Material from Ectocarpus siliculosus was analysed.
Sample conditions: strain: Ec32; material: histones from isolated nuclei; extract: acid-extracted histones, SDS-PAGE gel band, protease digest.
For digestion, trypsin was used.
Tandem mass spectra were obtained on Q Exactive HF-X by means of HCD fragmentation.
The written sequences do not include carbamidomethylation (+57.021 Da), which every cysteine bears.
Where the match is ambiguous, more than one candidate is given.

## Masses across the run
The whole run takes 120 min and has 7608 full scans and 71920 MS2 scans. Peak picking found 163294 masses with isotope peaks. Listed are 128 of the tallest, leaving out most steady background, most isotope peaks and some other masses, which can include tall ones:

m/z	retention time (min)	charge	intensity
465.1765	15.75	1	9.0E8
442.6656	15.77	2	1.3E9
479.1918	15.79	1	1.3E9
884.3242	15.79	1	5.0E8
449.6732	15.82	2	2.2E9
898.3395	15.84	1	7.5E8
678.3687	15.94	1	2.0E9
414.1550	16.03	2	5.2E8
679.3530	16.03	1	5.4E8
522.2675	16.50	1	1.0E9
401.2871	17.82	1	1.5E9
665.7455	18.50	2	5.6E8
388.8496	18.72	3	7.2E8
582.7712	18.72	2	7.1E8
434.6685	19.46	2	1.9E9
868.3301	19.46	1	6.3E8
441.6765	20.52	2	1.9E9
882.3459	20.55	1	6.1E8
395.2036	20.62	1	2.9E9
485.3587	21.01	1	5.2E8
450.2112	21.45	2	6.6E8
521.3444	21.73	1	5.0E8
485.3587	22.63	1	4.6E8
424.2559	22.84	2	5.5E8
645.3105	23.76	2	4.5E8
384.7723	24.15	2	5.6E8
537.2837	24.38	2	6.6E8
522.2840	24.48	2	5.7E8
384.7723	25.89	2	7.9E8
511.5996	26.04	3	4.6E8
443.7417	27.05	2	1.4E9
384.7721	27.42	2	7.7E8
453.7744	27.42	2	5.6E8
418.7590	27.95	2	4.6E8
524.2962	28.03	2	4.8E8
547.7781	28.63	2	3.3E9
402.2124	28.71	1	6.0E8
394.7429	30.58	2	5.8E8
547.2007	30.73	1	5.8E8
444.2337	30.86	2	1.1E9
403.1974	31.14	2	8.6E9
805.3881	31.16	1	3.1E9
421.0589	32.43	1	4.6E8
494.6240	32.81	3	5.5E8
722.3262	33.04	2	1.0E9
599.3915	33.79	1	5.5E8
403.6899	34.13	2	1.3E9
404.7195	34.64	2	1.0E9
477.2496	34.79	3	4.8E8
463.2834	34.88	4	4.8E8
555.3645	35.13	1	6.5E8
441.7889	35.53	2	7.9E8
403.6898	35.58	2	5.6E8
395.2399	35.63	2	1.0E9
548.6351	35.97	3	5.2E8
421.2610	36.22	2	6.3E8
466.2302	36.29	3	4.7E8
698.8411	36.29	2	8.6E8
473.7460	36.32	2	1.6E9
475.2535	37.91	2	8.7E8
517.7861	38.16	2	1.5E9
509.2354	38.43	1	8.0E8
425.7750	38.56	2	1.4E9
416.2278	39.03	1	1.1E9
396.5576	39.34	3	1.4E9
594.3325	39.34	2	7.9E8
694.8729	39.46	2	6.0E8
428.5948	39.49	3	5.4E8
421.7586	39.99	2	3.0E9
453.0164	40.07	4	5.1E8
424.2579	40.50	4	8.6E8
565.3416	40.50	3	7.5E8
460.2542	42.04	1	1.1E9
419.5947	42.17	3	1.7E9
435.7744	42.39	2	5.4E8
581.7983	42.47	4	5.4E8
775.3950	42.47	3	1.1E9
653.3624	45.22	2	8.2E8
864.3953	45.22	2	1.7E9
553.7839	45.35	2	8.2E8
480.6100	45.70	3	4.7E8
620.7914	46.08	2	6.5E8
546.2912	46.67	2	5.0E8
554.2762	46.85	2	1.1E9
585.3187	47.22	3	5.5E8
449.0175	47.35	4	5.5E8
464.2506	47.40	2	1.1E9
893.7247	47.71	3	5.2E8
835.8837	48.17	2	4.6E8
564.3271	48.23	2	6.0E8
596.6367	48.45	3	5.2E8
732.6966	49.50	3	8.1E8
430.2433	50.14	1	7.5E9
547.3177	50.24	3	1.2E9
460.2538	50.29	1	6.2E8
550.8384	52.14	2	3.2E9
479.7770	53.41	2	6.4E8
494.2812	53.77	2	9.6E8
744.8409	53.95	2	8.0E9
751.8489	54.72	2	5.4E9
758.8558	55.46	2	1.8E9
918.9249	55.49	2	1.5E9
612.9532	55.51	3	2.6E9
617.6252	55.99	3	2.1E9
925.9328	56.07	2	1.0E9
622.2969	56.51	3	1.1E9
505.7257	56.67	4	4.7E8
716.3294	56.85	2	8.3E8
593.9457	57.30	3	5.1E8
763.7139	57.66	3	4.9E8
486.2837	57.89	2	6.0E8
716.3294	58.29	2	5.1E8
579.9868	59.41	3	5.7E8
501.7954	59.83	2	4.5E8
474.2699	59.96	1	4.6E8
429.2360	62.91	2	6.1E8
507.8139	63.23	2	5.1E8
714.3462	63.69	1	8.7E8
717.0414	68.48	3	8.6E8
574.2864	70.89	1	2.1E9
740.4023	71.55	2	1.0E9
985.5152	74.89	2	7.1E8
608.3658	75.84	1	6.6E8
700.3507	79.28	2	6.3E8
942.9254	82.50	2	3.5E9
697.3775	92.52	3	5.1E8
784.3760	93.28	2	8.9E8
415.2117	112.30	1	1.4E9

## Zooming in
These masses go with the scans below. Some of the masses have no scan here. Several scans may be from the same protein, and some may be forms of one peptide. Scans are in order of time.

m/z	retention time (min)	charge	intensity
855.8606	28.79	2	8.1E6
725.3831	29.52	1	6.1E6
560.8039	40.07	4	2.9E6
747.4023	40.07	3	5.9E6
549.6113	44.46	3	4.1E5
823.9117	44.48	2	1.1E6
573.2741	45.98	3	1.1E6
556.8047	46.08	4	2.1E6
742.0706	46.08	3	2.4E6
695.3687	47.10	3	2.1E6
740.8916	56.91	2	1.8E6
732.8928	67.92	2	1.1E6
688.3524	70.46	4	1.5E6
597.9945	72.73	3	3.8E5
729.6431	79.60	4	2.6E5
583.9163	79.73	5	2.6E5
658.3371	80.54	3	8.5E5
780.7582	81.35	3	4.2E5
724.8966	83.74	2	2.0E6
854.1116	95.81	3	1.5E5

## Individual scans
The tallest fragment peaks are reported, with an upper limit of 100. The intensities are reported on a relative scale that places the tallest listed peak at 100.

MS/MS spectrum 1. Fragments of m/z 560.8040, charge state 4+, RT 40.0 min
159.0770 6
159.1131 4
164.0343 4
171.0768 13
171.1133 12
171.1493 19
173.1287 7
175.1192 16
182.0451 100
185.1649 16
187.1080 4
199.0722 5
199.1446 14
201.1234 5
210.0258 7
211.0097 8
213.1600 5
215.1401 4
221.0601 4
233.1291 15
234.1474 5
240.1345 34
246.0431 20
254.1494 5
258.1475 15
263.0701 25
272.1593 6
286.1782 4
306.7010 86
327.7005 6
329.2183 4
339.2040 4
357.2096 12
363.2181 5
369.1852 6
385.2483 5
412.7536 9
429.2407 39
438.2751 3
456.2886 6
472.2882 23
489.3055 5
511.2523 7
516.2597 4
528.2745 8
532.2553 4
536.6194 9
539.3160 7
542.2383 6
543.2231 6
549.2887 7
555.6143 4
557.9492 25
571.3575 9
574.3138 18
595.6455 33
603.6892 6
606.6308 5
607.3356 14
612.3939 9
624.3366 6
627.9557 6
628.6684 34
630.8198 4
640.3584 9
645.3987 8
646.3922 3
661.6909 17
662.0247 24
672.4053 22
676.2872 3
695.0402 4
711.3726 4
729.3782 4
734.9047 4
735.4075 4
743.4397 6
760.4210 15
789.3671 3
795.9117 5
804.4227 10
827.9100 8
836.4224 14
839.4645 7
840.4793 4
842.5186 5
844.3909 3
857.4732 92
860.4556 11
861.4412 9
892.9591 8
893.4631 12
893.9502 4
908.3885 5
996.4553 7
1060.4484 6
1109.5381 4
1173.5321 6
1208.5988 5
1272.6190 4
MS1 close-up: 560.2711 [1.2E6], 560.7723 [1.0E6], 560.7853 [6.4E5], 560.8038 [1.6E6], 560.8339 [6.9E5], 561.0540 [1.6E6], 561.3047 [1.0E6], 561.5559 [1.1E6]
Peaks accounted for: 175.1192 -> y1 +R; 612.3939 -> y5; 306.7010 -> y5(2+); 836.4224 -> y15(2+); 557.9492 -> y15(3+); 892.9591 -> y16(2+) +I; 595.6455 -> y16(3+); 628.6684 -> y17(3+) +V; 661.6909 -> y18(3+) +V; 159.0770 -> b2 +AS; 258.1475 -> b3 +V; 357.2096 -> b4 +V; 456.2886 -> b5 +V; 640.3584 -> b13(2+); 804.4227 -> y15-CH4SO(2+); 827.9100 -> y15-NH3(2+); 240.1345 -> b3-H2O; 339.2040 -> b4-H2O; 438.2751 -> b5-H2O; 329.2183 -> a4; 286.1782 -> SVV internal; 385.2483 -> SVVV internal; 662.0247 -> y18(3+) 13C; 893.4631 -> y16(2+) 13C
Ranking:
* ASVVVIGATNRPNSM(+15.99)DPALRR, probability 0.90

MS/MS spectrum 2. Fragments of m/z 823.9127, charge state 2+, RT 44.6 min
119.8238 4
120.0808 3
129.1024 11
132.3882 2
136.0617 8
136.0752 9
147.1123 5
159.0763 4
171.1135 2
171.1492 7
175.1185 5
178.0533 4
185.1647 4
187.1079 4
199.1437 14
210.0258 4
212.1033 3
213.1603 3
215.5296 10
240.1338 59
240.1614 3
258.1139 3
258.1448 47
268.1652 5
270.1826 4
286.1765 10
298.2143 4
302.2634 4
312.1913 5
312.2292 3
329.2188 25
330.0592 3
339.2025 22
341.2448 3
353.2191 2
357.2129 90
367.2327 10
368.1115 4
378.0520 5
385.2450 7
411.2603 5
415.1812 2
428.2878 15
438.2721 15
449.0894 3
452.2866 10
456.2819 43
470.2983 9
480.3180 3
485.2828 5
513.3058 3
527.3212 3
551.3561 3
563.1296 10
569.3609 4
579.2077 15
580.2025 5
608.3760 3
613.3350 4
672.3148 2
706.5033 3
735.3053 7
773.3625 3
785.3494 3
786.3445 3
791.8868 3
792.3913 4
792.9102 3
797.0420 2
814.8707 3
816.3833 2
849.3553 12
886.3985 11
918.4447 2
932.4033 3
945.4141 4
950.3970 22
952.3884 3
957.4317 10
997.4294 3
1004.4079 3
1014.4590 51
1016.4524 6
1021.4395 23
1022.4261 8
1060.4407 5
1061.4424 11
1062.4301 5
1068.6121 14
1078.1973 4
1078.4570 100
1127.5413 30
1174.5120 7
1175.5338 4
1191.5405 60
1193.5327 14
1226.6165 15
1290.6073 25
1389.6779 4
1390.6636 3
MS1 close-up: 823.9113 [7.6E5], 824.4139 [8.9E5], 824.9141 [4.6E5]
Against scan 1, the neutral mass is about 593.38 Da lighter. Recurring here: scan 1's b2, b3, b4 and b5.
Peaks accounted for: 368.1115 -> y3 +SM(+15.99)D; 579.2077 -> y5 +PN; 735.3053 -> y6 +R; 849.3553 -> y7 +N; 950.3970 -> y8 +T; 1021.4395 -> y9 +A; 1078.4570 -> y10 +G; 1191.5405 -> y11 +I; 1290.6073 -> y12 +V; 1389.6779 -> y13 +V; 159.0763 -> b2 +AS; 258.1448 -> b3 +V; 357.2129 -> b4 +V; 456.2819 -> b5 +V; 569.3609 -> b6 +I; 1068.6121 -> b11; 785.3494 -> y7-CH4SO; 886.3985 -> y8-CH4SO; 957.4317 -> y9-CH4SO; 1004.4079 -> y9-NH3; 1014.4590 -> y10-CH4SO; 1060.4407 -> y10-H2O; 1127.5413 -> y11-CH4SO; 1174.5120 -> y11-NH3; 1226.6165 -> y12-CH4SO; 240.1338 -> b3-H2O; 339.2025 -> b4-H2O; 438.2721 -> b5-H2O; 551.3561 -> b6-H2O; 608.3760 -> b7-H2O; 329.2188 -> a4; 428.2878 -> a5; 171.1135 -> IG internal; 171.1492 -> VV-CO internal; 185.1647 -> VI-CO internal; 187.1079 -> SV internal; 199.1437 -> VV internal; 212.1033 -> PN internal; 213.1603 -> VI internal; 268.1652 -> SVV-H2O internal; 270.1826 -> VIG internal; 286.1765 -> SVV internal; 298.2143 -> VVV internal; 312.2292 -> VVI internal; 385.2450 -> SVVV internal
Ranking:
* ASVVVIGATNRPNSM(+15.99)D, probability 0.99

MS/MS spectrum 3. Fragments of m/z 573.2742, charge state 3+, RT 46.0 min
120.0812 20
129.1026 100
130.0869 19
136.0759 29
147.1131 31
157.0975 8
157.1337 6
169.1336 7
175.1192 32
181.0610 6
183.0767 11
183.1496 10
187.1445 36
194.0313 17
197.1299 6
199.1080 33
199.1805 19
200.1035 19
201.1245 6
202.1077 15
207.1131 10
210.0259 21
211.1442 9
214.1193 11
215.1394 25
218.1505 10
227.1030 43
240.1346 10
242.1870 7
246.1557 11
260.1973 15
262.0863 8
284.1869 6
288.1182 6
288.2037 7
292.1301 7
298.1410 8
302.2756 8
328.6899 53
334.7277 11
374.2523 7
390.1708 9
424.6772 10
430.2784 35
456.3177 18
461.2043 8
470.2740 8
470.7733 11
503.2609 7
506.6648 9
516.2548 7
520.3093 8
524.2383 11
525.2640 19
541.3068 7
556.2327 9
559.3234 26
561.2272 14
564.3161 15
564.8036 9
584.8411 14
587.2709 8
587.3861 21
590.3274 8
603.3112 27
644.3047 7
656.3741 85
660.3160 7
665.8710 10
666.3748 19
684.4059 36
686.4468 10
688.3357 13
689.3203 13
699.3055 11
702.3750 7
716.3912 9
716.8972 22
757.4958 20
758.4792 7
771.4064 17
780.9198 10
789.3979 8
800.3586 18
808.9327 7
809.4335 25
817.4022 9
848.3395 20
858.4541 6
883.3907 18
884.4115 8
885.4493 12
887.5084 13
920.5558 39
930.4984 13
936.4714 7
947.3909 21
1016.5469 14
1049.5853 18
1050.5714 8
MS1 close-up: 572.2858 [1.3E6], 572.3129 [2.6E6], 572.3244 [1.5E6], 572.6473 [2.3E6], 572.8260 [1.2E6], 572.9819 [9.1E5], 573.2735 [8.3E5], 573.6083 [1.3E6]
Peaks accounted for: 175.1192 -> y1 +R; 246.1557 -> y2 +A; 430.2784 -> y4 +AI; 559.3234 -> y5 +E; 656.3741 -> y6 +P; 328.6899 -> y6(2+); 771.4064 -> y7 +D; 262.0863 -> b2 +NM(+15.99); 503.2609 -> b4 +KL; 848.3395 -> b7 +DDD; 424.6772 -> b7(2+); 541.3068 -> y5-H2O
Ranking:
* NM(+15.99)KLDDDVDPEAIAR, probability 0.99

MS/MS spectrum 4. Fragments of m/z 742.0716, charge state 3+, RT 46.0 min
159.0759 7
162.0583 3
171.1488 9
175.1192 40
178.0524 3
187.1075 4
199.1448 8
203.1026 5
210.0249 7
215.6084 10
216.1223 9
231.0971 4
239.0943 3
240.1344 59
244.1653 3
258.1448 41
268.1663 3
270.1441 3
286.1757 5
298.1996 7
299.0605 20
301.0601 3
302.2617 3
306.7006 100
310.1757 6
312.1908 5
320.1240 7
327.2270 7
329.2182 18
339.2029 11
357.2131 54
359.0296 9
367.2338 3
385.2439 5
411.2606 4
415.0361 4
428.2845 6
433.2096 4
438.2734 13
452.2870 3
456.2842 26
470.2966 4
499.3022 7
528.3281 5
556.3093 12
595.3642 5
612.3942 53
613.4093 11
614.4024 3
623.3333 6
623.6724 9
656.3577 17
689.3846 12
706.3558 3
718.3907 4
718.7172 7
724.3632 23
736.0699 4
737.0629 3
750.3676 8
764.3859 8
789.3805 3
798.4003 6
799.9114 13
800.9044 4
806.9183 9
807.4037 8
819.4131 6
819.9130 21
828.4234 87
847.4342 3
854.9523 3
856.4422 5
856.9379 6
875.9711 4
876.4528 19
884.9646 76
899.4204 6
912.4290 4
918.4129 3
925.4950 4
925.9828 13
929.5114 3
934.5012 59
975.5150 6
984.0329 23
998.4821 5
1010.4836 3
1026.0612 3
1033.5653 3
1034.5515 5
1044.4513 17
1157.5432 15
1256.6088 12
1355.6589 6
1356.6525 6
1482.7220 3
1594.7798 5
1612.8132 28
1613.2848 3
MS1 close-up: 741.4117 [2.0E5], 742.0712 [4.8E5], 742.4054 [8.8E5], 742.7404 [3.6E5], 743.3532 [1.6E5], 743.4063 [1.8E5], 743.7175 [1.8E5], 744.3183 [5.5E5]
Relative to scan 1, this peptide measures about 15.99 Da lighter. Shared peaks include that scan's b2, b3, b4, b5, y1, y5 and y5(2+). Shifted by that mass, divided by the ion's charge: scan 1's y15(2+) to 828.4234, y16(2+) to 884.9646, y18(3+) to 656.3577.
Peaks accounted for: 175.1192 -> y1 +R; 612.3942 -> y5; 306.7006 -> y5(2+); 799.9114 -> y14(2+); 828.4234 -> y15(2+) +G; 884.9646 -> y16(2+) +I; 934.5012 -> y17(2+) +V; 984.0329 -> y18(2+) +V; 656.3577 -> y18(3+); 1033.5653 -> y19(2+) +V; 689.3846 -> y19(3+); 718.3907 -> y20(3+) +S; 159.0759 -> b2 +AS; 258.1448 -> b3 +V; 357.2131 -> b4 +V; 456.2842 -> b5 +V; 1612.8132 -> b16; 595.3642 -> y5-NH3; 819.4131 -> y15-H2O(2+); 819.9130 -> y15-NH3(2+); 876.4528 -> y16-NH3(2+); 925.4950 -> y17-H2O(2+); 925.9828 -> y17-NH3(2+); 975.5150 -> y18-NH3(2+); 240.1344 -> b3-H2O; 339.2029 -> b4-H2O; 438.2734 -> b5-H2O; 798.4003 -> b16-NH3(2+); 329.2182 -> a4; 428.2845 -> a5; 736.0699 -> prec-H2O(3+); 171.1488 -> VV-CO internal; 187.1075 -> SV internal; 199.1448 -> VV internal; 268.1663 -> SVV-H2O internal; 286.1757 -> SVV internal; 385.2439 -> SVVV internal
Ranking:
* ASVVVIGATNRPNSMDPALRR, probability 0.90

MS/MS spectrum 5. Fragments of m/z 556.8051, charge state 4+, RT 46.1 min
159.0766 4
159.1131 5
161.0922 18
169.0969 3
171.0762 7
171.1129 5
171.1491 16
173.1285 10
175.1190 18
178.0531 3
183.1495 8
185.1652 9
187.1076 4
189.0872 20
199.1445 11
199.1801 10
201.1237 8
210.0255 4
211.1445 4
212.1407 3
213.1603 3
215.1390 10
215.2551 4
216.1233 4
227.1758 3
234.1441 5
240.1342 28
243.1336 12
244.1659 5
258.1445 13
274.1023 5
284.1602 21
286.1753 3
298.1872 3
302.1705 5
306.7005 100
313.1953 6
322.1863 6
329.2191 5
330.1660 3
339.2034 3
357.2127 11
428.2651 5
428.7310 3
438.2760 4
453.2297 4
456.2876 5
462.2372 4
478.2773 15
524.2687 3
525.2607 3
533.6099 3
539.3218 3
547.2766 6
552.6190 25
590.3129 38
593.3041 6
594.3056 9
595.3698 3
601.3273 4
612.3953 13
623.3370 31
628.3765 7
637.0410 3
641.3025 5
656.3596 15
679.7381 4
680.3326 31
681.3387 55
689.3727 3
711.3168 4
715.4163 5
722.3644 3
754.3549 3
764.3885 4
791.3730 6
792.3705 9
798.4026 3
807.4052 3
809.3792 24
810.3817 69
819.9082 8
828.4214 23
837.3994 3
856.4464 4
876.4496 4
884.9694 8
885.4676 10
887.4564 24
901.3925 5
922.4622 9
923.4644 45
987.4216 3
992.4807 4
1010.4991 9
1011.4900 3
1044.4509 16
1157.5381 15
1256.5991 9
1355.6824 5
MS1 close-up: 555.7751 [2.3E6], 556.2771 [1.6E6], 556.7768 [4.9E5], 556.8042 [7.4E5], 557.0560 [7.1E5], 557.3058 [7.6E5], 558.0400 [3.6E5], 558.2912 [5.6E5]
The same neutral mass as scan 4, at another charge and at about the same time. The peaks in common include that scan's b5, y1, y5, y5(2+), y15(2+), y16(2+), y18(3+) and y19(3+).
Peaks accounted for: 175.1190 -> y1 +R; 612.3953 -> y5; 306.7005 -> y5(2+); 764.3885 -> y13(2+); 533.6099 -> y14(3+) +A; 828.4214 -> y15(2+) +G; 552.6190 -> y15(3+); 884.9694 -> y16(2+) +I; 590.3129 -> y16(3+); 623.3370 -> y17(3+) +V; 656.3596 -> y18(3+) +V; 689.3727 -> y19(3+) +V; 159.0766 -> b2 +AS; 258.1445 -> b3 +V; 357.2127 -> b4 +V; 456.2876 -> b5 +V; 595.3698 -> y5-NH3; 298.1872 -> y5-NH3(2+); 819.9082 -> y15-NH3(2+); 876.4496 -> y16-NH3(2+); 240.1342 -> b3-H2O; 339.2034 -> b4-H2O; 438.2760 -> b5-H2O; 798.4026 -> b16-NH3(2+); 329.2191 -> a4; 286.1753 -> SVV internal; 885.4676 -> y16(2+) 13C
Ranking:
* ASVVVIGATNRPNSMDPALRR, probability 0.90
Looks chimeric with: TSLESDGVFR (2+, m/z 555.78): 189.0872 -> b2; 302.1705 -> b3; 322.1863 -> y2; 478.2773 -> y4; 593.3041 -> y5; 680.3326 -> y6; 809.3792 -> y7; 922.4622 -> y8

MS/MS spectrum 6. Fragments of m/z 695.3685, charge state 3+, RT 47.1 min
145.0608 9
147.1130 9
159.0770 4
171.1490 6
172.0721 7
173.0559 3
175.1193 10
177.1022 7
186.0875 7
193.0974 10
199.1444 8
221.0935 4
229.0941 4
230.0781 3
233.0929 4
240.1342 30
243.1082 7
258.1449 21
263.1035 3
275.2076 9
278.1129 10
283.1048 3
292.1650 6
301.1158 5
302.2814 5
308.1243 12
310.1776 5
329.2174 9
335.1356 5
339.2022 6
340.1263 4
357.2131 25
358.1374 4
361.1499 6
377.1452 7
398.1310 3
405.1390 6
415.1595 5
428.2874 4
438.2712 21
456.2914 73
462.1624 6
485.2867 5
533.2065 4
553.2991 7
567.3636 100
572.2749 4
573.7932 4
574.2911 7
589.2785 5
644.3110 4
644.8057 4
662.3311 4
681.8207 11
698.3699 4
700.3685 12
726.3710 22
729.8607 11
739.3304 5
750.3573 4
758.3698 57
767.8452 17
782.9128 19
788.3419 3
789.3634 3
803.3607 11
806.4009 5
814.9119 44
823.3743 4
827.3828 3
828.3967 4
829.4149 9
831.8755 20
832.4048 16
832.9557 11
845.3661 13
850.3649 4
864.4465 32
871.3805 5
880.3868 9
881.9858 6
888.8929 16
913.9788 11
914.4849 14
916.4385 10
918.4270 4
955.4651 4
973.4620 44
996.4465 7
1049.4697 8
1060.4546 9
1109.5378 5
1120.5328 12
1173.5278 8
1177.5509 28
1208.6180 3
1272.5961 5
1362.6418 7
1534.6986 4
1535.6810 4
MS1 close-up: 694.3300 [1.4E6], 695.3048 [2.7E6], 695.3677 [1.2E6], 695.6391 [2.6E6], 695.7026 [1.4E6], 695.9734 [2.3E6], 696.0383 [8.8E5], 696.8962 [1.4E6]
Against scan 1, the neutral mass is about 156.10 Da lighter. Shared peaks include scan 1's b2, b3, b4 and y1. Shifted by that mass, divided by the ion's charge: that scan's y5 to 456.2914 (y4 here), y15(2+) to 758.3698 (y14(2+) here).
Peaks accounted for: 175.1193 -> y1 +R; 456.2914 -> y4 +PAL; 729.8607 -> y13(2+); 758.3698 -> y14(2+) +G; 864.4465 -> y16(2+) +VI; 913.9788 -> y17(2+) +V; 159.0770 -> b2 +AS; 258.1449 -> b3 +V; 357.2131 -> b4 +V; 814.9119 -> b16(2+); 726.3710 -> y14-CH4SO(2+); 881.9858 -> y17-CH4SO(2+); 240.1342 -> b3-H2O; 339.2022 -> b4-H2O; 438.2712 -> b5-H2O; 806.4009 -> b16-NH3(2+); 329.2174 -> a4; 914.4849 -> y17(2+) 13C
Ranking:
* ASVVVIGATNRPNSM(+15.99)DPALR, probability 0.90
Looks chimeric with: KSGYNGAGDGQGFGSEFDYK (3+, m/z 695.30): 147.1130 -> y1; 310.1776 -> y2; 572.2749 -> y4; 788.3419 -> y6; 845.3661 -> y7; 850.3649 -> b9

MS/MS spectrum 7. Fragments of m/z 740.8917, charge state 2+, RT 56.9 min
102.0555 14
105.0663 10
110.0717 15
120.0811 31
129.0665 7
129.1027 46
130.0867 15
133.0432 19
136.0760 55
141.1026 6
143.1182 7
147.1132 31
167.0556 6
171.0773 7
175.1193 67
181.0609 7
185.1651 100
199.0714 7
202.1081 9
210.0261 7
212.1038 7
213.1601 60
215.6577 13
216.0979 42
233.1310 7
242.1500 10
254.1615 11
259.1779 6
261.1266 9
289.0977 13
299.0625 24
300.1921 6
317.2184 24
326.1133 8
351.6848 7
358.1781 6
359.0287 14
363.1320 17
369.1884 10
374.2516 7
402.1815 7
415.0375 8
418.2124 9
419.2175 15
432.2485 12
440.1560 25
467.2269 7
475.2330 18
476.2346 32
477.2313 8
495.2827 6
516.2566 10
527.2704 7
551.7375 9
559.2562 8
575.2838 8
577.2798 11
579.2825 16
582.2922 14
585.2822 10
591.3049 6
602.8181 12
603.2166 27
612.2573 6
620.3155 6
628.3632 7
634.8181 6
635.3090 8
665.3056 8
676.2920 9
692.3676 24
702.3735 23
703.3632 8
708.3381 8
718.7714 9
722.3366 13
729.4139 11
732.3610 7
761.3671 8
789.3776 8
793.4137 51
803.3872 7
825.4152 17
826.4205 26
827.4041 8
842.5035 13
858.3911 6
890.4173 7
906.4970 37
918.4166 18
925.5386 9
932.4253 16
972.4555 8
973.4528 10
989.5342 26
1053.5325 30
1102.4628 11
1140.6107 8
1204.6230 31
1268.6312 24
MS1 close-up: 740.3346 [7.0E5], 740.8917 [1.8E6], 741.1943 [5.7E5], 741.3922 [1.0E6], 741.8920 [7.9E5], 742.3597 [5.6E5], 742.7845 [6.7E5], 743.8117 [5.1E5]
Peaks accounted for: 147.1132 -> y1 +K; 317.2184 -> y3 +GL; 432.2485 -> y4 +D; 579.2825 -> y5 +M(+15.99); 692.3676 -> y6 +L; 793.4137 -> y7 +T; 906.4970 -> y8 +L; 1053.5325 -> y9 +M(+15.99); 527.2704 -> y9(2+); 591.3049 -> y10(2+) +Q; 1268.6312 -> y11 +S; 634.8181 -> y11(2+); 213.1601 -> b2 +IV; 300.1921 -> b3 +S; 575.2838 -> b5 +QM(+15.99); 129.1027 -> y1-H2O; 130.0867 -> y1-NH3; 628.3632 -> y6-CH4SO; 729.4139 -> y7-CH4SO; 842.5035 -> y8-CH4SO; 989.5342 -> y9-CH4SO; 582.2922 -> y10-H2O(2+); 1204.6230 -> y11-CH4SO; 602.8181 -> y11-CH4SO(2+); 185.1651 -> a2; 363.1320 -> SQM(+15.99) internal
Ranking:
* IVSQM(+15.99)LTLM(+15.99)DGLK, probability 0.99

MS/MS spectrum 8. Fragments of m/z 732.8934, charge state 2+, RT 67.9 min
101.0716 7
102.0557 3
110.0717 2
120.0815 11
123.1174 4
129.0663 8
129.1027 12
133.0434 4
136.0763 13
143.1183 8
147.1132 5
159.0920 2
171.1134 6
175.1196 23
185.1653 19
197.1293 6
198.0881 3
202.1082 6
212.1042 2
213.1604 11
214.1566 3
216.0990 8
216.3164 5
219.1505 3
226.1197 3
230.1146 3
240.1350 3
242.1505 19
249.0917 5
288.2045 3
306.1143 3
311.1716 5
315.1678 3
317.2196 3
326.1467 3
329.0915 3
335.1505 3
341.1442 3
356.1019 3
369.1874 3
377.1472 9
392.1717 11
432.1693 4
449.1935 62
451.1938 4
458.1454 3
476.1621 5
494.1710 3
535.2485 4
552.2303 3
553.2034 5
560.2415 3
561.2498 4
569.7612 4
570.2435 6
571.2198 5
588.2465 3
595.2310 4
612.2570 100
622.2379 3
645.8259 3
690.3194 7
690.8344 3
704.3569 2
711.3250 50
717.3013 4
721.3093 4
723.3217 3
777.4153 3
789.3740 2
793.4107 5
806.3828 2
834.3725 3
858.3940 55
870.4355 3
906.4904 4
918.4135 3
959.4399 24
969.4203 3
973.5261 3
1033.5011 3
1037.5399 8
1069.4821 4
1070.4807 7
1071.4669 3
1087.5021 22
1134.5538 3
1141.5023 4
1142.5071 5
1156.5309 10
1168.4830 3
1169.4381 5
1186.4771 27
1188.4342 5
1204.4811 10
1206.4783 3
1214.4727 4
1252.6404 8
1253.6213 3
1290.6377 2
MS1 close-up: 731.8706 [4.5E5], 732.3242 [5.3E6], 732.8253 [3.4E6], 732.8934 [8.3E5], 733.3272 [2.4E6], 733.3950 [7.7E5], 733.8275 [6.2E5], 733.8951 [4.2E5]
Relative to scan 7, this peptide measures about 16.00 Da lighter. The peaks in common include that scan's b2, y1, y3, y7 and y8. Moved by the same mass: scan 7's y9 to 1037.5399, y11 to 1252.6404.
Peaks accounted for: 147.1132 -> y1 +K; 317.2196 -> y3 +GL; 793.4107 -> y7; 906.4904 -> y8 +L; 1037.5399 -> y9 +M; 1252.6404 -> y11 +SQ; 213.1604 -> b2 +IV; 129.1027 -> y1-H2O; 185.1653 -> a2; 101.0716 -> immonium Q
Ranking:
* IVSQMLTLM(+15.99)DGLK, probability 0.85
* IVSQM(+15.99)LTLMDGLK, probability 0.05

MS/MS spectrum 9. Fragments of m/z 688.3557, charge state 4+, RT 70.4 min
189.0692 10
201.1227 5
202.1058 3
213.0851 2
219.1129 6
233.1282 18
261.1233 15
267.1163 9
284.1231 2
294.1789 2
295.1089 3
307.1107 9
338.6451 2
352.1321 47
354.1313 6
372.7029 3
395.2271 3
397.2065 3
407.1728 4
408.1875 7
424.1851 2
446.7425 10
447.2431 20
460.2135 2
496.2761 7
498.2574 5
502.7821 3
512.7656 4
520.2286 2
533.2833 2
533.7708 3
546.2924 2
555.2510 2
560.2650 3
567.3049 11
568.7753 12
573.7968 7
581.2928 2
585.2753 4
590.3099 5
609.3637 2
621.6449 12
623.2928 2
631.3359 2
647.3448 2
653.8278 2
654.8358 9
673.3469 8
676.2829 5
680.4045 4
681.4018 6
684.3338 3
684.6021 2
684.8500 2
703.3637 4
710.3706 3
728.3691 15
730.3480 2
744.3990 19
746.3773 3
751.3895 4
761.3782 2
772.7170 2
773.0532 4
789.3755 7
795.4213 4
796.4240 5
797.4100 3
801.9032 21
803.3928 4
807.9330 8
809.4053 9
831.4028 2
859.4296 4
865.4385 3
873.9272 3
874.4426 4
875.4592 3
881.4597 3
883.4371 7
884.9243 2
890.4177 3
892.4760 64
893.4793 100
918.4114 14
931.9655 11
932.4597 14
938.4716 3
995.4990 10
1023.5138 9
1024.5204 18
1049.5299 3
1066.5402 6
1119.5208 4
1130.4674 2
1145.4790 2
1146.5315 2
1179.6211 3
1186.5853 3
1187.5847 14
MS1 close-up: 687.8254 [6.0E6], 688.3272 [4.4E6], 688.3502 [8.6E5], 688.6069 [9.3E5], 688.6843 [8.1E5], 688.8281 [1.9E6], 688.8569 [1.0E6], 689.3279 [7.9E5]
Peaks accounted for: 502.7821 -> y8(2+); 567.3049 -> y9(2+) +E; 673.3469 -> y11(2+) +PD; 751.3895 -> y13(2+) +GV; 807.9330 -> y14(2+) +I; 865.4385 -> y15(2+) +D; 797.4100 -> y20(3+); 623.2928 -> b5; 568.7753 -> b9(2+); 653.8278 -> b11(2+) +IG; 703.3637 -> b12(2+) +V; 809.4053 -> b14(2+) +PD; 873.9272 -> b15(2+) +E; 772.7170 -> b20(3+); 859.4296 -> b22(3+) +IF; 1186.5853 -> y20-H2O(2+); 761.3782 -> b6-H2O; 890.4177 -> b7-H2O; 1119.5208 -> b9-NH3; 560.2650 -> b9-NH3(2+); 773.0532 -> b20(3+) 13C
Ranking:
* FGRFDREIDIGVPDENGRLEIFR, probability 0.90
Looks chimeric with: GMYMPDAITTFK (2+, m/z 687.83): 189.0692 -> b2; 294.1789 -> y2; 352.1321 -> b3; 395.2271 -> y3; 496.2761 -> y4; 609.3637 -> y5; 795.4213 -> y7; 892.4760 -> y8; 1023.5138 -> y9

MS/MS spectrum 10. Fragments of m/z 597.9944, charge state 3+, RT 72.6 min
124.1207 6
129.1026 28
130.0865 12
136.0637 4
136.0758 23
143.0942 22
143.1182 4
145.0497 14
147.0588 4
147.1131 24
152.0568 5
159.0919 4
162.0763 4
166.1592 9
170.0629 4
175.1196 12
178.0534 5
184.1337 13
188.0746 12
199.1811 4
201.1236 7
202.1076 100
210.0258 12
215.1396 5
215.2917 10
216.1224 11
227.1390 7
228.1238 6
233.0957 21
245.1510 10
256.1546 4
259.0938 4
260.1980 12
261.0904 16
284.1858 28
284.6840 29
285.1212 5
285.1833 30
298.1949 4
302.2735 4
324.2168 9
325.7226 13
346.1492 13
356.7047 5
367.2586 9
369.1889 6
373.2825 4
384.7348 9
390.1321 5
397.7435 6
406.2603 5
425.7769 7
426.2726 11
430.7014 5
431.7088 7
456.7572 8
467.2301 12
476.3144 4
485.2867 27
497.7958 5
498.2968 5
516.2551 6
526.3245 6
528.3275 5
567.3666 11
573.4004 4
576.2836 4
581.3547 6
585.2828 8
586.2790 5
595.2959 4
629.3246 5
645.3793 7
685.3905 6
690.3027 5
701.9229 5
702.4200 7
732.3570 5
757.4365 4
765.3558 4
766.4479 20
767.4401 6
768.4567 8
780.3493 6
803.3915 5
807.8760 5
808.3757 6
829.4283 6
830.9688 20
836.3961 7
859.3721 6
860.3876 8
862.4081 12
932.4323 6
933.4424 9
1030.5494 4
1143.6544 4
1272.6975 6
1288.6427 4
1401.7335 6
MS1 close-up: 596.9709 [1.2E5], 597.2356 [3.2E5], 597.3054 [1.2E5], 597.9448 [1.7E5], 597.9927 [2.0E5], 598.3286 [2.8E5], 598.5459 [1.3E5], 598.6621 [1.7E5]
Peaks accounted for: 147.1131 -> y1 +K; 260.1980 -> y2 +I; 373.2825 -> y3 +L; 573.4004 -> y5 +TV; 581.3547 -> y10(2+); 645.3793 -> y11(2+) +Q; 701.9229 -> y12(2+) +L; 766.4479 -> y13(2+) +E; 830.9688 -> y14(2+) +E; 261.0904 -> b2 +ME; 390.1321 -> b3 +E; 129.1026 -> y1-H2O; 130.0865 -> y1-NH3; 757.4365 -> y13-H2O(2+); 233.0957 -> a2; 702.4200 -> y12(2+) 13C
Ranking:
* MEELQLFRGDTVLIK, probability 0.99

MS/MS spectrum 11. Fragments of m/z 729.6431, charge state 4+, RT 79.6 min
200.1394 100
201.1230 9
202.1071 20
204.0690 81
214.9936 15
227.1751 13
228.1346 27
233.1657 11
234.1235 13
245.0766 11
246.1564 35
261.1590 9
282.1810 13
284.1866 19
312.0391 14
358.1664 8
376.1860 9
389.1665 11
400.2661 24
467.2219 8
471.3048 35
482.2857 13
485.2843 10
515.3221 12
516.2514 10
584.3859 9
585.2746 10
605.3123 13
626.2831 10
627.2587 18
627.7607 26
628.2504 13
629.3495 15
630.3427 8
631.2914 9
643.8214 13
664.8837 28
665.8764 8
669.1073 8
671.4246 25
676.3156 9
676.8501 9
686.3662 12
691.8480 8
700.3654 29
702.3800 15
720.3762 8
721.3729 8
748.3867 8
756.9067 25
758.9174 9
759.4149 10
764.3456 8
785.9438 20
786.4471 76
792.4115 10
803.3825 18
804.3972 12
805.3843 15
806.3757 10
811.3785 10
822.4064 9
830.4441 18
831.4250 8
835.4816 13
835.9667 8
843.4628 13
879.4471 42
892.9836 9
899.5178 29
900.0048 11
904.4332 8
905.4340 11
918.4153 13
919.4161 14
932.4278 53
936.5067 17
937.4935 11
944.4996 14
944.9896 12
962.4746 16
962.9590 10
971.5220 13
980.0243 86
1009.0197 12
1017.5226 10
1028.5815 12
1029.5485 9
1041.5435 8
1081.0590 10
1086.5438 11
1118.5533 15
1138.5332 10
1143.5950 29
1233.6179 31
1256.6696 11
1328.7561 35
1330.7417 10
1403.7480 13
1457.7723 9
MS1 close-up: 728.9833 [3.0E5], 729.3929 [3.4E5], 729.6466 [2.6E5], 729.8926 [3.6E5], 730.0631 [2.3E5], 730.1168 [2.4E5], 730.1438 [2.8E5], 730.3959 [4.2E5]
Peaks accounted for: 400.2661 -> y3 +PKR; 471.3048 -> y4 +A; 584.3859 -> y5 +I; 671.4246 -> y6 +S; 786.4471 -> y7 +D; 899.5178 -> y8 +I; 1028.5815 -> y9 +E; 1143.5950 -> y10 +D; 1256.6696 -> y11 +I; 1403.7480 -> y12 +F; 702.3800 -> y12(2+); 758.9174 -> y13(2+) +I; 200.1394 -> b2 +KA; 805.3843 -> b7; 1118.5533 -> b10 +KNA; 643.8214 -> b12(2+) +PA; 700.3654 -> b13(2+) +I; 756.9067 -> b14(2+) +I; 830.4441 -> b15(2+) +F; 944.4996 -> b17(2+) +ID; 1009.0197 -> b18(2+) +E; 284.1866 -> y5-NH3(2+); 691.8480 -> b13-NH3(2+); 748.3867 -> b14-NH3(2+); 282.1810 -> PAI internal; 376.1860 -> FID internal; 759.4149 -> y13(2+) 13C
Ranking:
* KAFEEAEKNAPAIIFIDEIDSIAPKR, probability 0.98

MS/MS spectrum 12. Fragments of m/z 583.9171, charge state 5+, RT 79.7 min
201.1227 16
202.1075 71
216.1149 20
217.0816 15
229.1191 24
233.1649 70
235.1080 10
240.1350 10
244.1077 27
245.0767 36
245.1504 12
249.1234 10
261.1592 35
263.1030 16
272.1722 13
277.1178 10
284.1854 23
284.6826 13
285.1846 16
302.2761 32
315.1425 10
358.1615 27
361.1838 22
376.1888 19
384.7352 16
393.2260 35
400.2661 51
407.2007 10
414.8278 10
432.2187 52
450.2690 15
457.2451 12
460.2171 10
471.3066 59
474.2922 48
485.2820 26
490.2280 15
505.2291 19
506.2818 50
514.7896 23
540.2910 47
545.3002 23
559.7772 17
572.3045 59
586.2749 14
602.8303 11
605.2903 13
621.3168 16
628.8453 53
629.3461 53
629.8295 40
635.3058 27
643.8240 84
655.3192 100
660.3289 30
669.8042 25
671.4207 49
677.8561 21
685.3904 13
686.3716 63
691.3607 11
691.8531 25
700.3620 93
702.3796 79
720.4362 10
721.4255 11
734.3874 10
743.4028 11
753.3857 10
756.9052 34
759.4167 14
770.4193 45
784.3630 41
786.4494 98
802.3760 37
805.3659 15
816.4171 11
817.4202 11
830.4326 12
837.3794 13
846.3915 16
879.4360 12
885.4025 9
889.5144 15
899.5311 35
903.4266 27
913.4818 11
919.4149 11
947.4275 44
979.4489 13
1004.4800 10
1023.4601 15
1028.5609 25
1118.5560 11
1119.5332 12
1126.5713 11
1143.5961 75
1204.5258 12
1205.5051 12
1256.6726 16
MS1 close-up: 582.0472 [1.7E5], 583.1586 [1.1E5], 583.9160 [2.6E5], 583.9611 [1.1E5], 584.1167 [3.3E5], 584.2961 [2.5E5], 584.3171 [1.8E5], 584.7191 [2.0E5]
Same neutral mass as scan 11, at another charge and at about the same time. The peaks in common include that scan's y4, y6, y7, y8, y9, y10, y11 and y12(2+).
Peaks accounted for: 400.2661 -> y3 +PKR; 471.3066 -> y4 +A; 671.4207 -> y6 +SI; 786.4494 -> y7 +D; 899.5311 -> y8 +I; 450.2690 -> y8(2+); 1028.5609 -> y9 +E; 514.7896 -> y9(2+); 1143.5961 -> y10 +D; 572.3045 -> y10(2+); 1256.6726 -> y11 +I; 628.8453 -> y11(2+); 702.3796 -> y12(2+) +F; 506.2818 -> y13(3+) +I; 605.2903 -> b5; 805.3659 -> b7 +AE; 1118.5560 -> b10 +KNA; 559.7772 -> b10(2+); 643.8240 -> b12(2+) +PA; 700.3620 -> b13(2+) +I; 756.9052 -> b14(2+) +I; 830.4326 -> b15(2+) +F; 284.1854 -> y5-NH3(2+); 1126.5713 -> y10-NH3; 635.3058 -> b12-NH3(2+); 691.3607 -> b13-H2O(2+); 691.8531 -> b13-NH3(2+); 240.1350 -> APA internal; 358.1615 -> IDE internal; 376.1888 -> FID internal; 505.2291 -> FIDE internal; 629.3461 -> y11(2+) 13C
Ranking:
* KAFEEAEKNAPAIIFIDEIDSIAPKR, probability 0.99

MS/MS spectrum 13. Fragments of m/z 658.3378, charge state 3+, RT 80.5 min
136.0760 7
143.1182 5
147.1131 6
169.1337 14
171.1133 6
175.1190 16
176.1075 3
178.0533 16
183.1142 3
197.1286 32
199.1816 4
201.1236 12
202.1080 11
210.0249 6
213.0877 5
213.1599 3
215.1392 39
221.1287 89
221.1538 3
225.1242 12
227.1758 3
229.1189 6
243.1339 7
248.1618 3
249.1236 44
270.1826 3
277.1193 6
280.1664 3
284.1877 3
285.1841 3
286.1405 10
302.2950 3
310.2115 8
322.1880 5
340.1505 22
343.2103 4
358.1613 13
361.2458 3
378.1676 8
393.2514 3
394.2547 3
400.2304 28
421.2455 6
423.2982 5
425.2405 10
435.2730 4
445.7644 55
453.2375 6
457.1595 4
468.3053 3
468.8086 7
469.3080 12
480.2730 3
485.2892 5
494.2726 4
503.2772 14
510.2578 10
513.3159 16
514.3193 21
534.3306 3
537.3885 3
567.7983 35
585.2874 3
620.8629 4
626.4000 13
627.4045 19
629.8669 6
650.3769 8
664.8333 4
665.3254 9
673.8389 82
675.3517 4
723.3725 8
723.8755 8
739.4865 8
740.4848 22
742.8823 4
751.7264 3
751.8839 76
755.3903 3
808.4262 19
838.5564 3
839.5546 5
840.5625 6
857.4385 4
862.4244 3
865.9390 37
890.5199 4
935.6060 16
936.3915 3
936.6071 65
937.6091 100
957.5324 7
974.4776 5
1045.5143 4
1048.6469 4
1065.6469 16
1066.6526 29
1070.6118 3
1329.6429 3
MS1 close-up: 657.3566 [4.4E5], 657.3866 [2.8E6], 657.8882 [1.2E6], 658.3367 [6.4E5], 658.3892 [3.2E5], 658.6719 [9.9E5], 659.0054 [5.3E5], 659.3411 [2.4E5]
Peaks accounted for: 175.1190 -> y1 +R; 322.1880 -> y2 +F; 435.2730 -> y3 +I; 890.5199 -> y7; 445.7644 -> y7(2+); 503.2772 -> y8(2+) +N(+0.98); 567.7983 -> y9(2+) +E; 673.8389 -> y11(2+) +PD; 723.3725 -> y12(2+) +V; 751.8839 -> y13(2+) +G; 808.4262 -> y14(2+) +I; 865.9390 -> y15(2+) +D; 243.1339 -> b2 +EI; 358.1613 -> b3 +D; 494.2726 -> y8-H2O(2+); 1329.6429 -> y11-NH3; 664.8333 -> y11-H2O(2+); 665.3254 -> y11-NH3(2+); 742.8823 -> y13-H2O(2+); 225.1242 -> b2-H2O; 340.1505 -> b3-H2O; 453.2375 -> b4-H2O; 510.2578 -> b5-H2O; 215.1392 -> a2; 270.1826 -> IGV internal; 286.1405 -> DIG internal; 457.1595 -> PDEN(+0.98) internal; 723.8755 -> y12(2+) 13C
Ranking:
* EIDIGVPDEN(+0.98)GRLEIFR, probability 0.99

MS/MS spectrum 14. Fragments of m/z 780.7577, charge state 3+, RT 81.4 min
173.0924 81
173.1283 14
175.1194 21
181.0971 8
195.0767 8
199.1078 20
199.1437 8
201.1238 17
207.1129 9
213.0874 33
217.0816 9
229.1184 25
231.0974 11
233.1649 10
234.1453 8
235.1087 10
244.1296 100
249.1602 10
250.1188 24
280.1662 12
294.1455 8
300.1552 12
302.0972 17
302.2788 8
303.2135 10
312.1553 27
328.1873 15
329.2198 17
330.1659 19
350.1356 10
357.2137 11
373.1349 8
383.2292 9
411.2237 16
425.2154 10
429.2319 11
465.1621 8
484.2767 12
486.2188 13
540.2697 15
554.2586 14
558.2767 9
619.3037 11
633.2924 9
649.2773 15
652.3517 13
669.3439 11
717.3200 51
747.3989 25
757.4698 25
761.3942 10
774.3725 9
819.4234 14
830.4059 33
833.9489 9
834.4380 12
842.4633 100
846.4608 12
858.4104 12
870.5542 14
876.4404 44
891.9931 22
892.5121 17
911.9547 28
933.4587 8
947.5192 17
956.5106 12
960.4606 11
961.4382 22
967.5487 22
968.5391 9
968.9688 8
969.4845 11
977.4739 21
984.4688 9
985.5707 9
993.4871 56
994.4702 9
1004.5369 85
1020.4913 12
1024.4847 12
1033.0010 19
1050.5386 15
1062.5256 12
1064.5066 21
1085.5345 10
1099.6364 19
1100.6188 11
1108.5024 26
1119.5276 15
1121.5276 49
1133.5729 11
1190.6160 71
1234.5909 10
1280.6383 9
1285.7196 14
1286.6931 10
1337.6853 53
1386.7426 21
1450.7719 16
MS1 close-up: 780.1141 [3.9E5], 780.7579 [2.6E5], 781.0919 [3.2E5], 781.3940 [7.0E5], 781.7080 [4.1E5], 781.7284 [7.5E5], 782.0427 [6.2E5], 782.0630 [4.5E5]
Peaks accounted for: 175.1194 -> y1 +R; 303.2135 -> y2 +K; 757.4698 -> y8; 870.5542 -> y9 +I; 985.5707 -> y10 +D; 1099.6364 -> y11 +N; 1285.7196 -> y12 +W; 1386.7426 -> y13 +T; 842.4633 -> y16(2+) +PTV; 891.9931 -> y17(2+) +V; 956.5106 -> y18(2+) +E; 231.0974 -> b2 +ET; 330.1659 -> b3 +V; 429.2319 -> b4 +V; 558.2767 -> b5 +E; 968.5391 -> y10-NH3; 833.9489 -> y16-NH3(2+); 947.5192 -> y18-H2O(2+); 213.0874 -> b2-H2O; 312.1553 -> b3-H2O; 411.2237 -> b4-H2O; 540.2697 -> b5-H2O; 1337.6853 -> b12-H2O; 328.1873 -> VVE internal
Ranking:
* ETVVEVPTVTWNDIGGLAGVKR, probability 0.99

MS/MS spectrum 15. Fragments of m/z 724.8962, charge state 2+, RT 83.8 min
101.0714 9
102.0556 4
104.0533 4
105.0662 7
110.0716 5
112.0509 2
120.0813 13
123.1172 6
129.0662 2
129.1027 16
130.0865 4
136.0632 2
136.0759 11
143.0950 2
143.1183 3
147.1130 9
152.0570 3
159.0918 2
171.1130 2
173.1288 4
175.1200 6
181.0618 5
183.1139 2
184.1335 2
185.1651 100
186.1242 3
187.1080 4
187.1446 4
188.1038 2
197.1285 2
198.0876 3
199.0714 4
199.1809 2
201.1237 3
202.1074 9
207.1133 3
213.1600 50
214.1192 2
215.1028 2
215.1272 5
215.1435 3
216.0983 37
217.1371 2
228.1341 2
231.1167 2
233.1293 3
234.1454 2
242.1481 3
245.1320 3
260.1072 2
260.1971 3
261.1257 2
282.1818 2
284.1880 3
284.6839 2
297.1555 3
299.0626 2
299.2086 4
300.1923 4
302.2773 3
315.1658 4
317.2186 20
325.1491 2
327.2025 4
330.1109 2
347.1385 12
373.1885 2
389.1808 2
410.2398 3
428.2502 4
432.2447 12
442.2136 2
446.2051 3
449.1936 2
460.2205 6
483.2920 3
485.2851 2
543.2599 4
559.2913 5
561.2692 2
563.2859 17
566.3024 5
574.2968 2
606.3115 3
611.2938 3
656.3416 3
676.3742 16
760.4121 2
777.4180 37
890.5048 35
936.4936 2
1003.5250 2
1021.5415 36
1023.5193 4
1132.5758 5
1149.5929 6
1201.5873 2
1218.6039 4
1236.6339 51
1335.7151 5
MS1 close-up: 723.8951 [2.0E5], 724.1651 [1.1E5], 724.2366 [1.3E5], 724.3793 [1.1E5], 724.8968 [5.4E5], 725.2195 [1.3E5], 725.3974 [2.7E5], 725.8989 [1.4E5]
Relative to scan 8, this peptide measures about 15.99 Da lighter. Recurring here: scan 8's b2, y1 and y3. Moved by the same mass: that scan's y7 to 777.4180, y8 to 890.5048, y9 to 1021.5415, y11 to 1236.6339.
Peaks accounted for: 147.1130 -> y1 +K; 260.1971 -> y2 +L; 317.2186 -> y3 +G; 432.2447 -> y4 +D; 563.2859 -> y5 +M; 676.3742 -> y6 +L; 777.4180 -> y7 +T; 890.5048 -> y8 +L; 1021.5415 -> y9 +M; 1149.5929 -> y10 +Q; 1236.6339 -> y11 +S; 213.1600 -> b2 +IV; 300.1923 -> b3 +S; 428.2502 -> b4 +Q; 559.2913 -> b5 +M; 1132.5758 -> b10; 129.1027 -> y1-H2O; 130.0865 -> y1-NH3; 299.2086 -> y3-H2O; 1003.5250 -> y9-H2O; 566.3024 -> y10-H2O(2+); 282.1818 -> b3-H2O; 410.2398 -> b4-H2O; 185.1651 -> a2; 143.1183 -> GL-CO internal; 171.1130 -> GL internal; 187.1080 -> VS internal; 188.1038 -> SQ-CO internal; 198.0876 -> SQ-H2O internal; 216.0983 -> SQ internal; 217.1371 -> ML-CO internal; 245.1320 -> ML internal; 260.1072 -> QM internal; 297.1555 -> VSQ-H2O internal; 315.1658 -> VSQ internal; 347.1385 -> SQM internal; 373.1885 -> QML internal; 446.2051 -> VSQM internal; 460.2205 -> SQML internal; 101.0714 -> immonium Q; 104.0533 -> immonium M
Ranking:
* IVSQMLTLMDGLK, probability 0.99

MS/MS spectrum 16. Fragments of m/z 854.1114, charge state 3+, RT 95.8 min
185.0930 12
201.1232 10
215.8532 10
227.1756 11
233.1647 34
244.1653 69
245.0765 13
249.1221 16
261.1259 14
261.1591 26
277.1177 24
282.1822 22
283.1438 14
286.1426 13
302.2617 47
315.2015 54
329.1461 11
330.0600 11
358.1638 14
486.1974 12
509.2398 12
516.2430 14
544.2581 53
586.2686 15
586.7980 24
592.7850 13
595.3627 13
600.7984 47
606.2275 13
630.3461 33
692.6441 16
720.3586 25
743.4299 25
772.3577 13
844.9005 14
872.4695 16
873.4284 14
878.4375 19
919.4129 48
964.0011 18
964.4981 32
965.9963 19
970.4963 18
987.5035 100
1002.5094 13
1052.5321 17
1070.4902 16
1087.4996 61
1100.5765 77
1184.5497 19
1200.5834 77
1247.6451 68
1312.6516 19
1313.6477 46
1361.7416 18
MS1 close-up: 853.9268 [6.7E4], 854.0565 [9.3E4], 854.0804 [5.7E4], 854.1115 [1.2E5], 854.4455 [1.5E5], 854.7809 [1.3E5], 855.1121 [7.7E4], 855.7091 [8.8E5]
Peaks accounted for: 244.1653 -> y2 +PK; 315.2015 -> y3 +A; 630.3461 -> y6 +DSI; 743.4299 -> y7 +I; 872.4695 -> y8 +E; 987.5035 -> y9 +D; 1100.5765 -> y10 +I; 1247.6451 -> y11 +F; 277.1177 -> b2 +FE; 919.4129 -> b8; 1087.4996 -> b10 +PA; 544.2581 -> b10(2+); 1200.5834 -> b11 +I; 600.7984 -> b11(2+); 1313.6477 -> b12 +I; 965.9963 -> b17(2+); 1070.4902 -> b10-NH3; 249.1221 -> a2; 201.1232 -> SI internal; 227.1756 -> II internal; 233.1647 -> IF-CO internal; 245.0765 -> DE internal; 261.1591 -> IF internal; 282.1822 -> PAI internal
Ranking:
* FEEAEKNAPAIIFIDEIDSIAPK, probability 0.99

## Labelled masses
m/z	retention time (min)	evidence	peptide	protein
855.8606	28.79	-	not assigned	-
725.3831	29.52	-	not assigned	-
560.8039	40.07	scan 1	ASVVVIGATNRPNSM(+15.99)DPALRR	Uncharacterized protein (D8LBW0)
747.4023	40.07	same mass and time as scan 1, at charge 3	ASVVVIGATNRPNSM(+15.99)DPALRR	Uncharacterized protein (D8LBW0)
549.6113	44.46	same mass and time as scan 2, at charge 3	ASVVVIGATNRPNSM(+15.99)D	Uncharacterized protein (D8LBW0)
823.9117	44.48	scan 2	ASVVVIGATNRPNSM(+15.99)D	Uncharacterized protein (D8LBW0)
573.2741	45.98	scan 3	NM(+15.99)KLDDDVDPEAIAR	Uncharacterized protein (D8LBW0)
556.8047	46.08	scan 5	ASVVVIGATNRPNSMDPALRR	Uncharacterized protein (D8LBW0)
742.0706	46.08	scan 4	ASVVVIGATNRPNSMDPALRR	Uncharacterized protein (D8LBW0)
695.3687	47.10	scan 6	ASVVVIGATNRPNSM(+15.99)DPALR	Uncharacterized protein (D8LBW0)
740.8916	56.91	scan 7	IVSQM(+15.99)LTLM(+15.99)DGLK	Uncharacterized protein (D8LBW0)
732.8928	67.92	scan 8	IVSQMLTLM(+15.99)DGLK (site uncertain)	Uncharacterized protein (D8LBW0)
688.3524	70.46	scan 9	FGRFDREIDIGVPDENGRLEIFR	Uncharacterized protein (D8LBW0)
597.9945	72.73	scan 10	MEELQLFRGDTVLIK	Uncharacterized protein (D8LBW0)
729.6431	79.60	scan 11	KAFEEAEKNAPAIIFIDEIDSIAPKR	Uncharacterized protein (D8LBW0)
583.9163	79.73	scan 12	KAFEEAEKNAPAIIFIDEIDSIAPKR	Uncharacterized protein (D8LBW0)
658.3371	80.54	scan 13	EIDIGVPDEN(+0.98)GRLEIFR	Uncharacterized protein (D8LBW0)
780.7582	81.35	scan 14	ETVVEVPTVTWNDIGGLAGVKR	Uncharacterized protein (D8LBW0)
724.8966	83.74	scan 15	IVSQMLTLMDGLK	Uncharacterized protein (D8LBW0)
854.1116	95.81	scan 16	FEEAEKNAPAIIFIDEIDSIAPK	Uncharacterized protein (D8LBW0)

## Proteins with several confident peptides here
- Scans 1, 2, 3, 4, 5, 6, 7, 8, 9, 10, 11, 12, 13, 14, 15 and 16: 11 peptides of Uncharacterized protein (Esi_0010_0010, D8LBW0). These scans cover residues 46-60, 308-333, 344-356, 359-402, 407-421 and 486-507 of its 831 residues.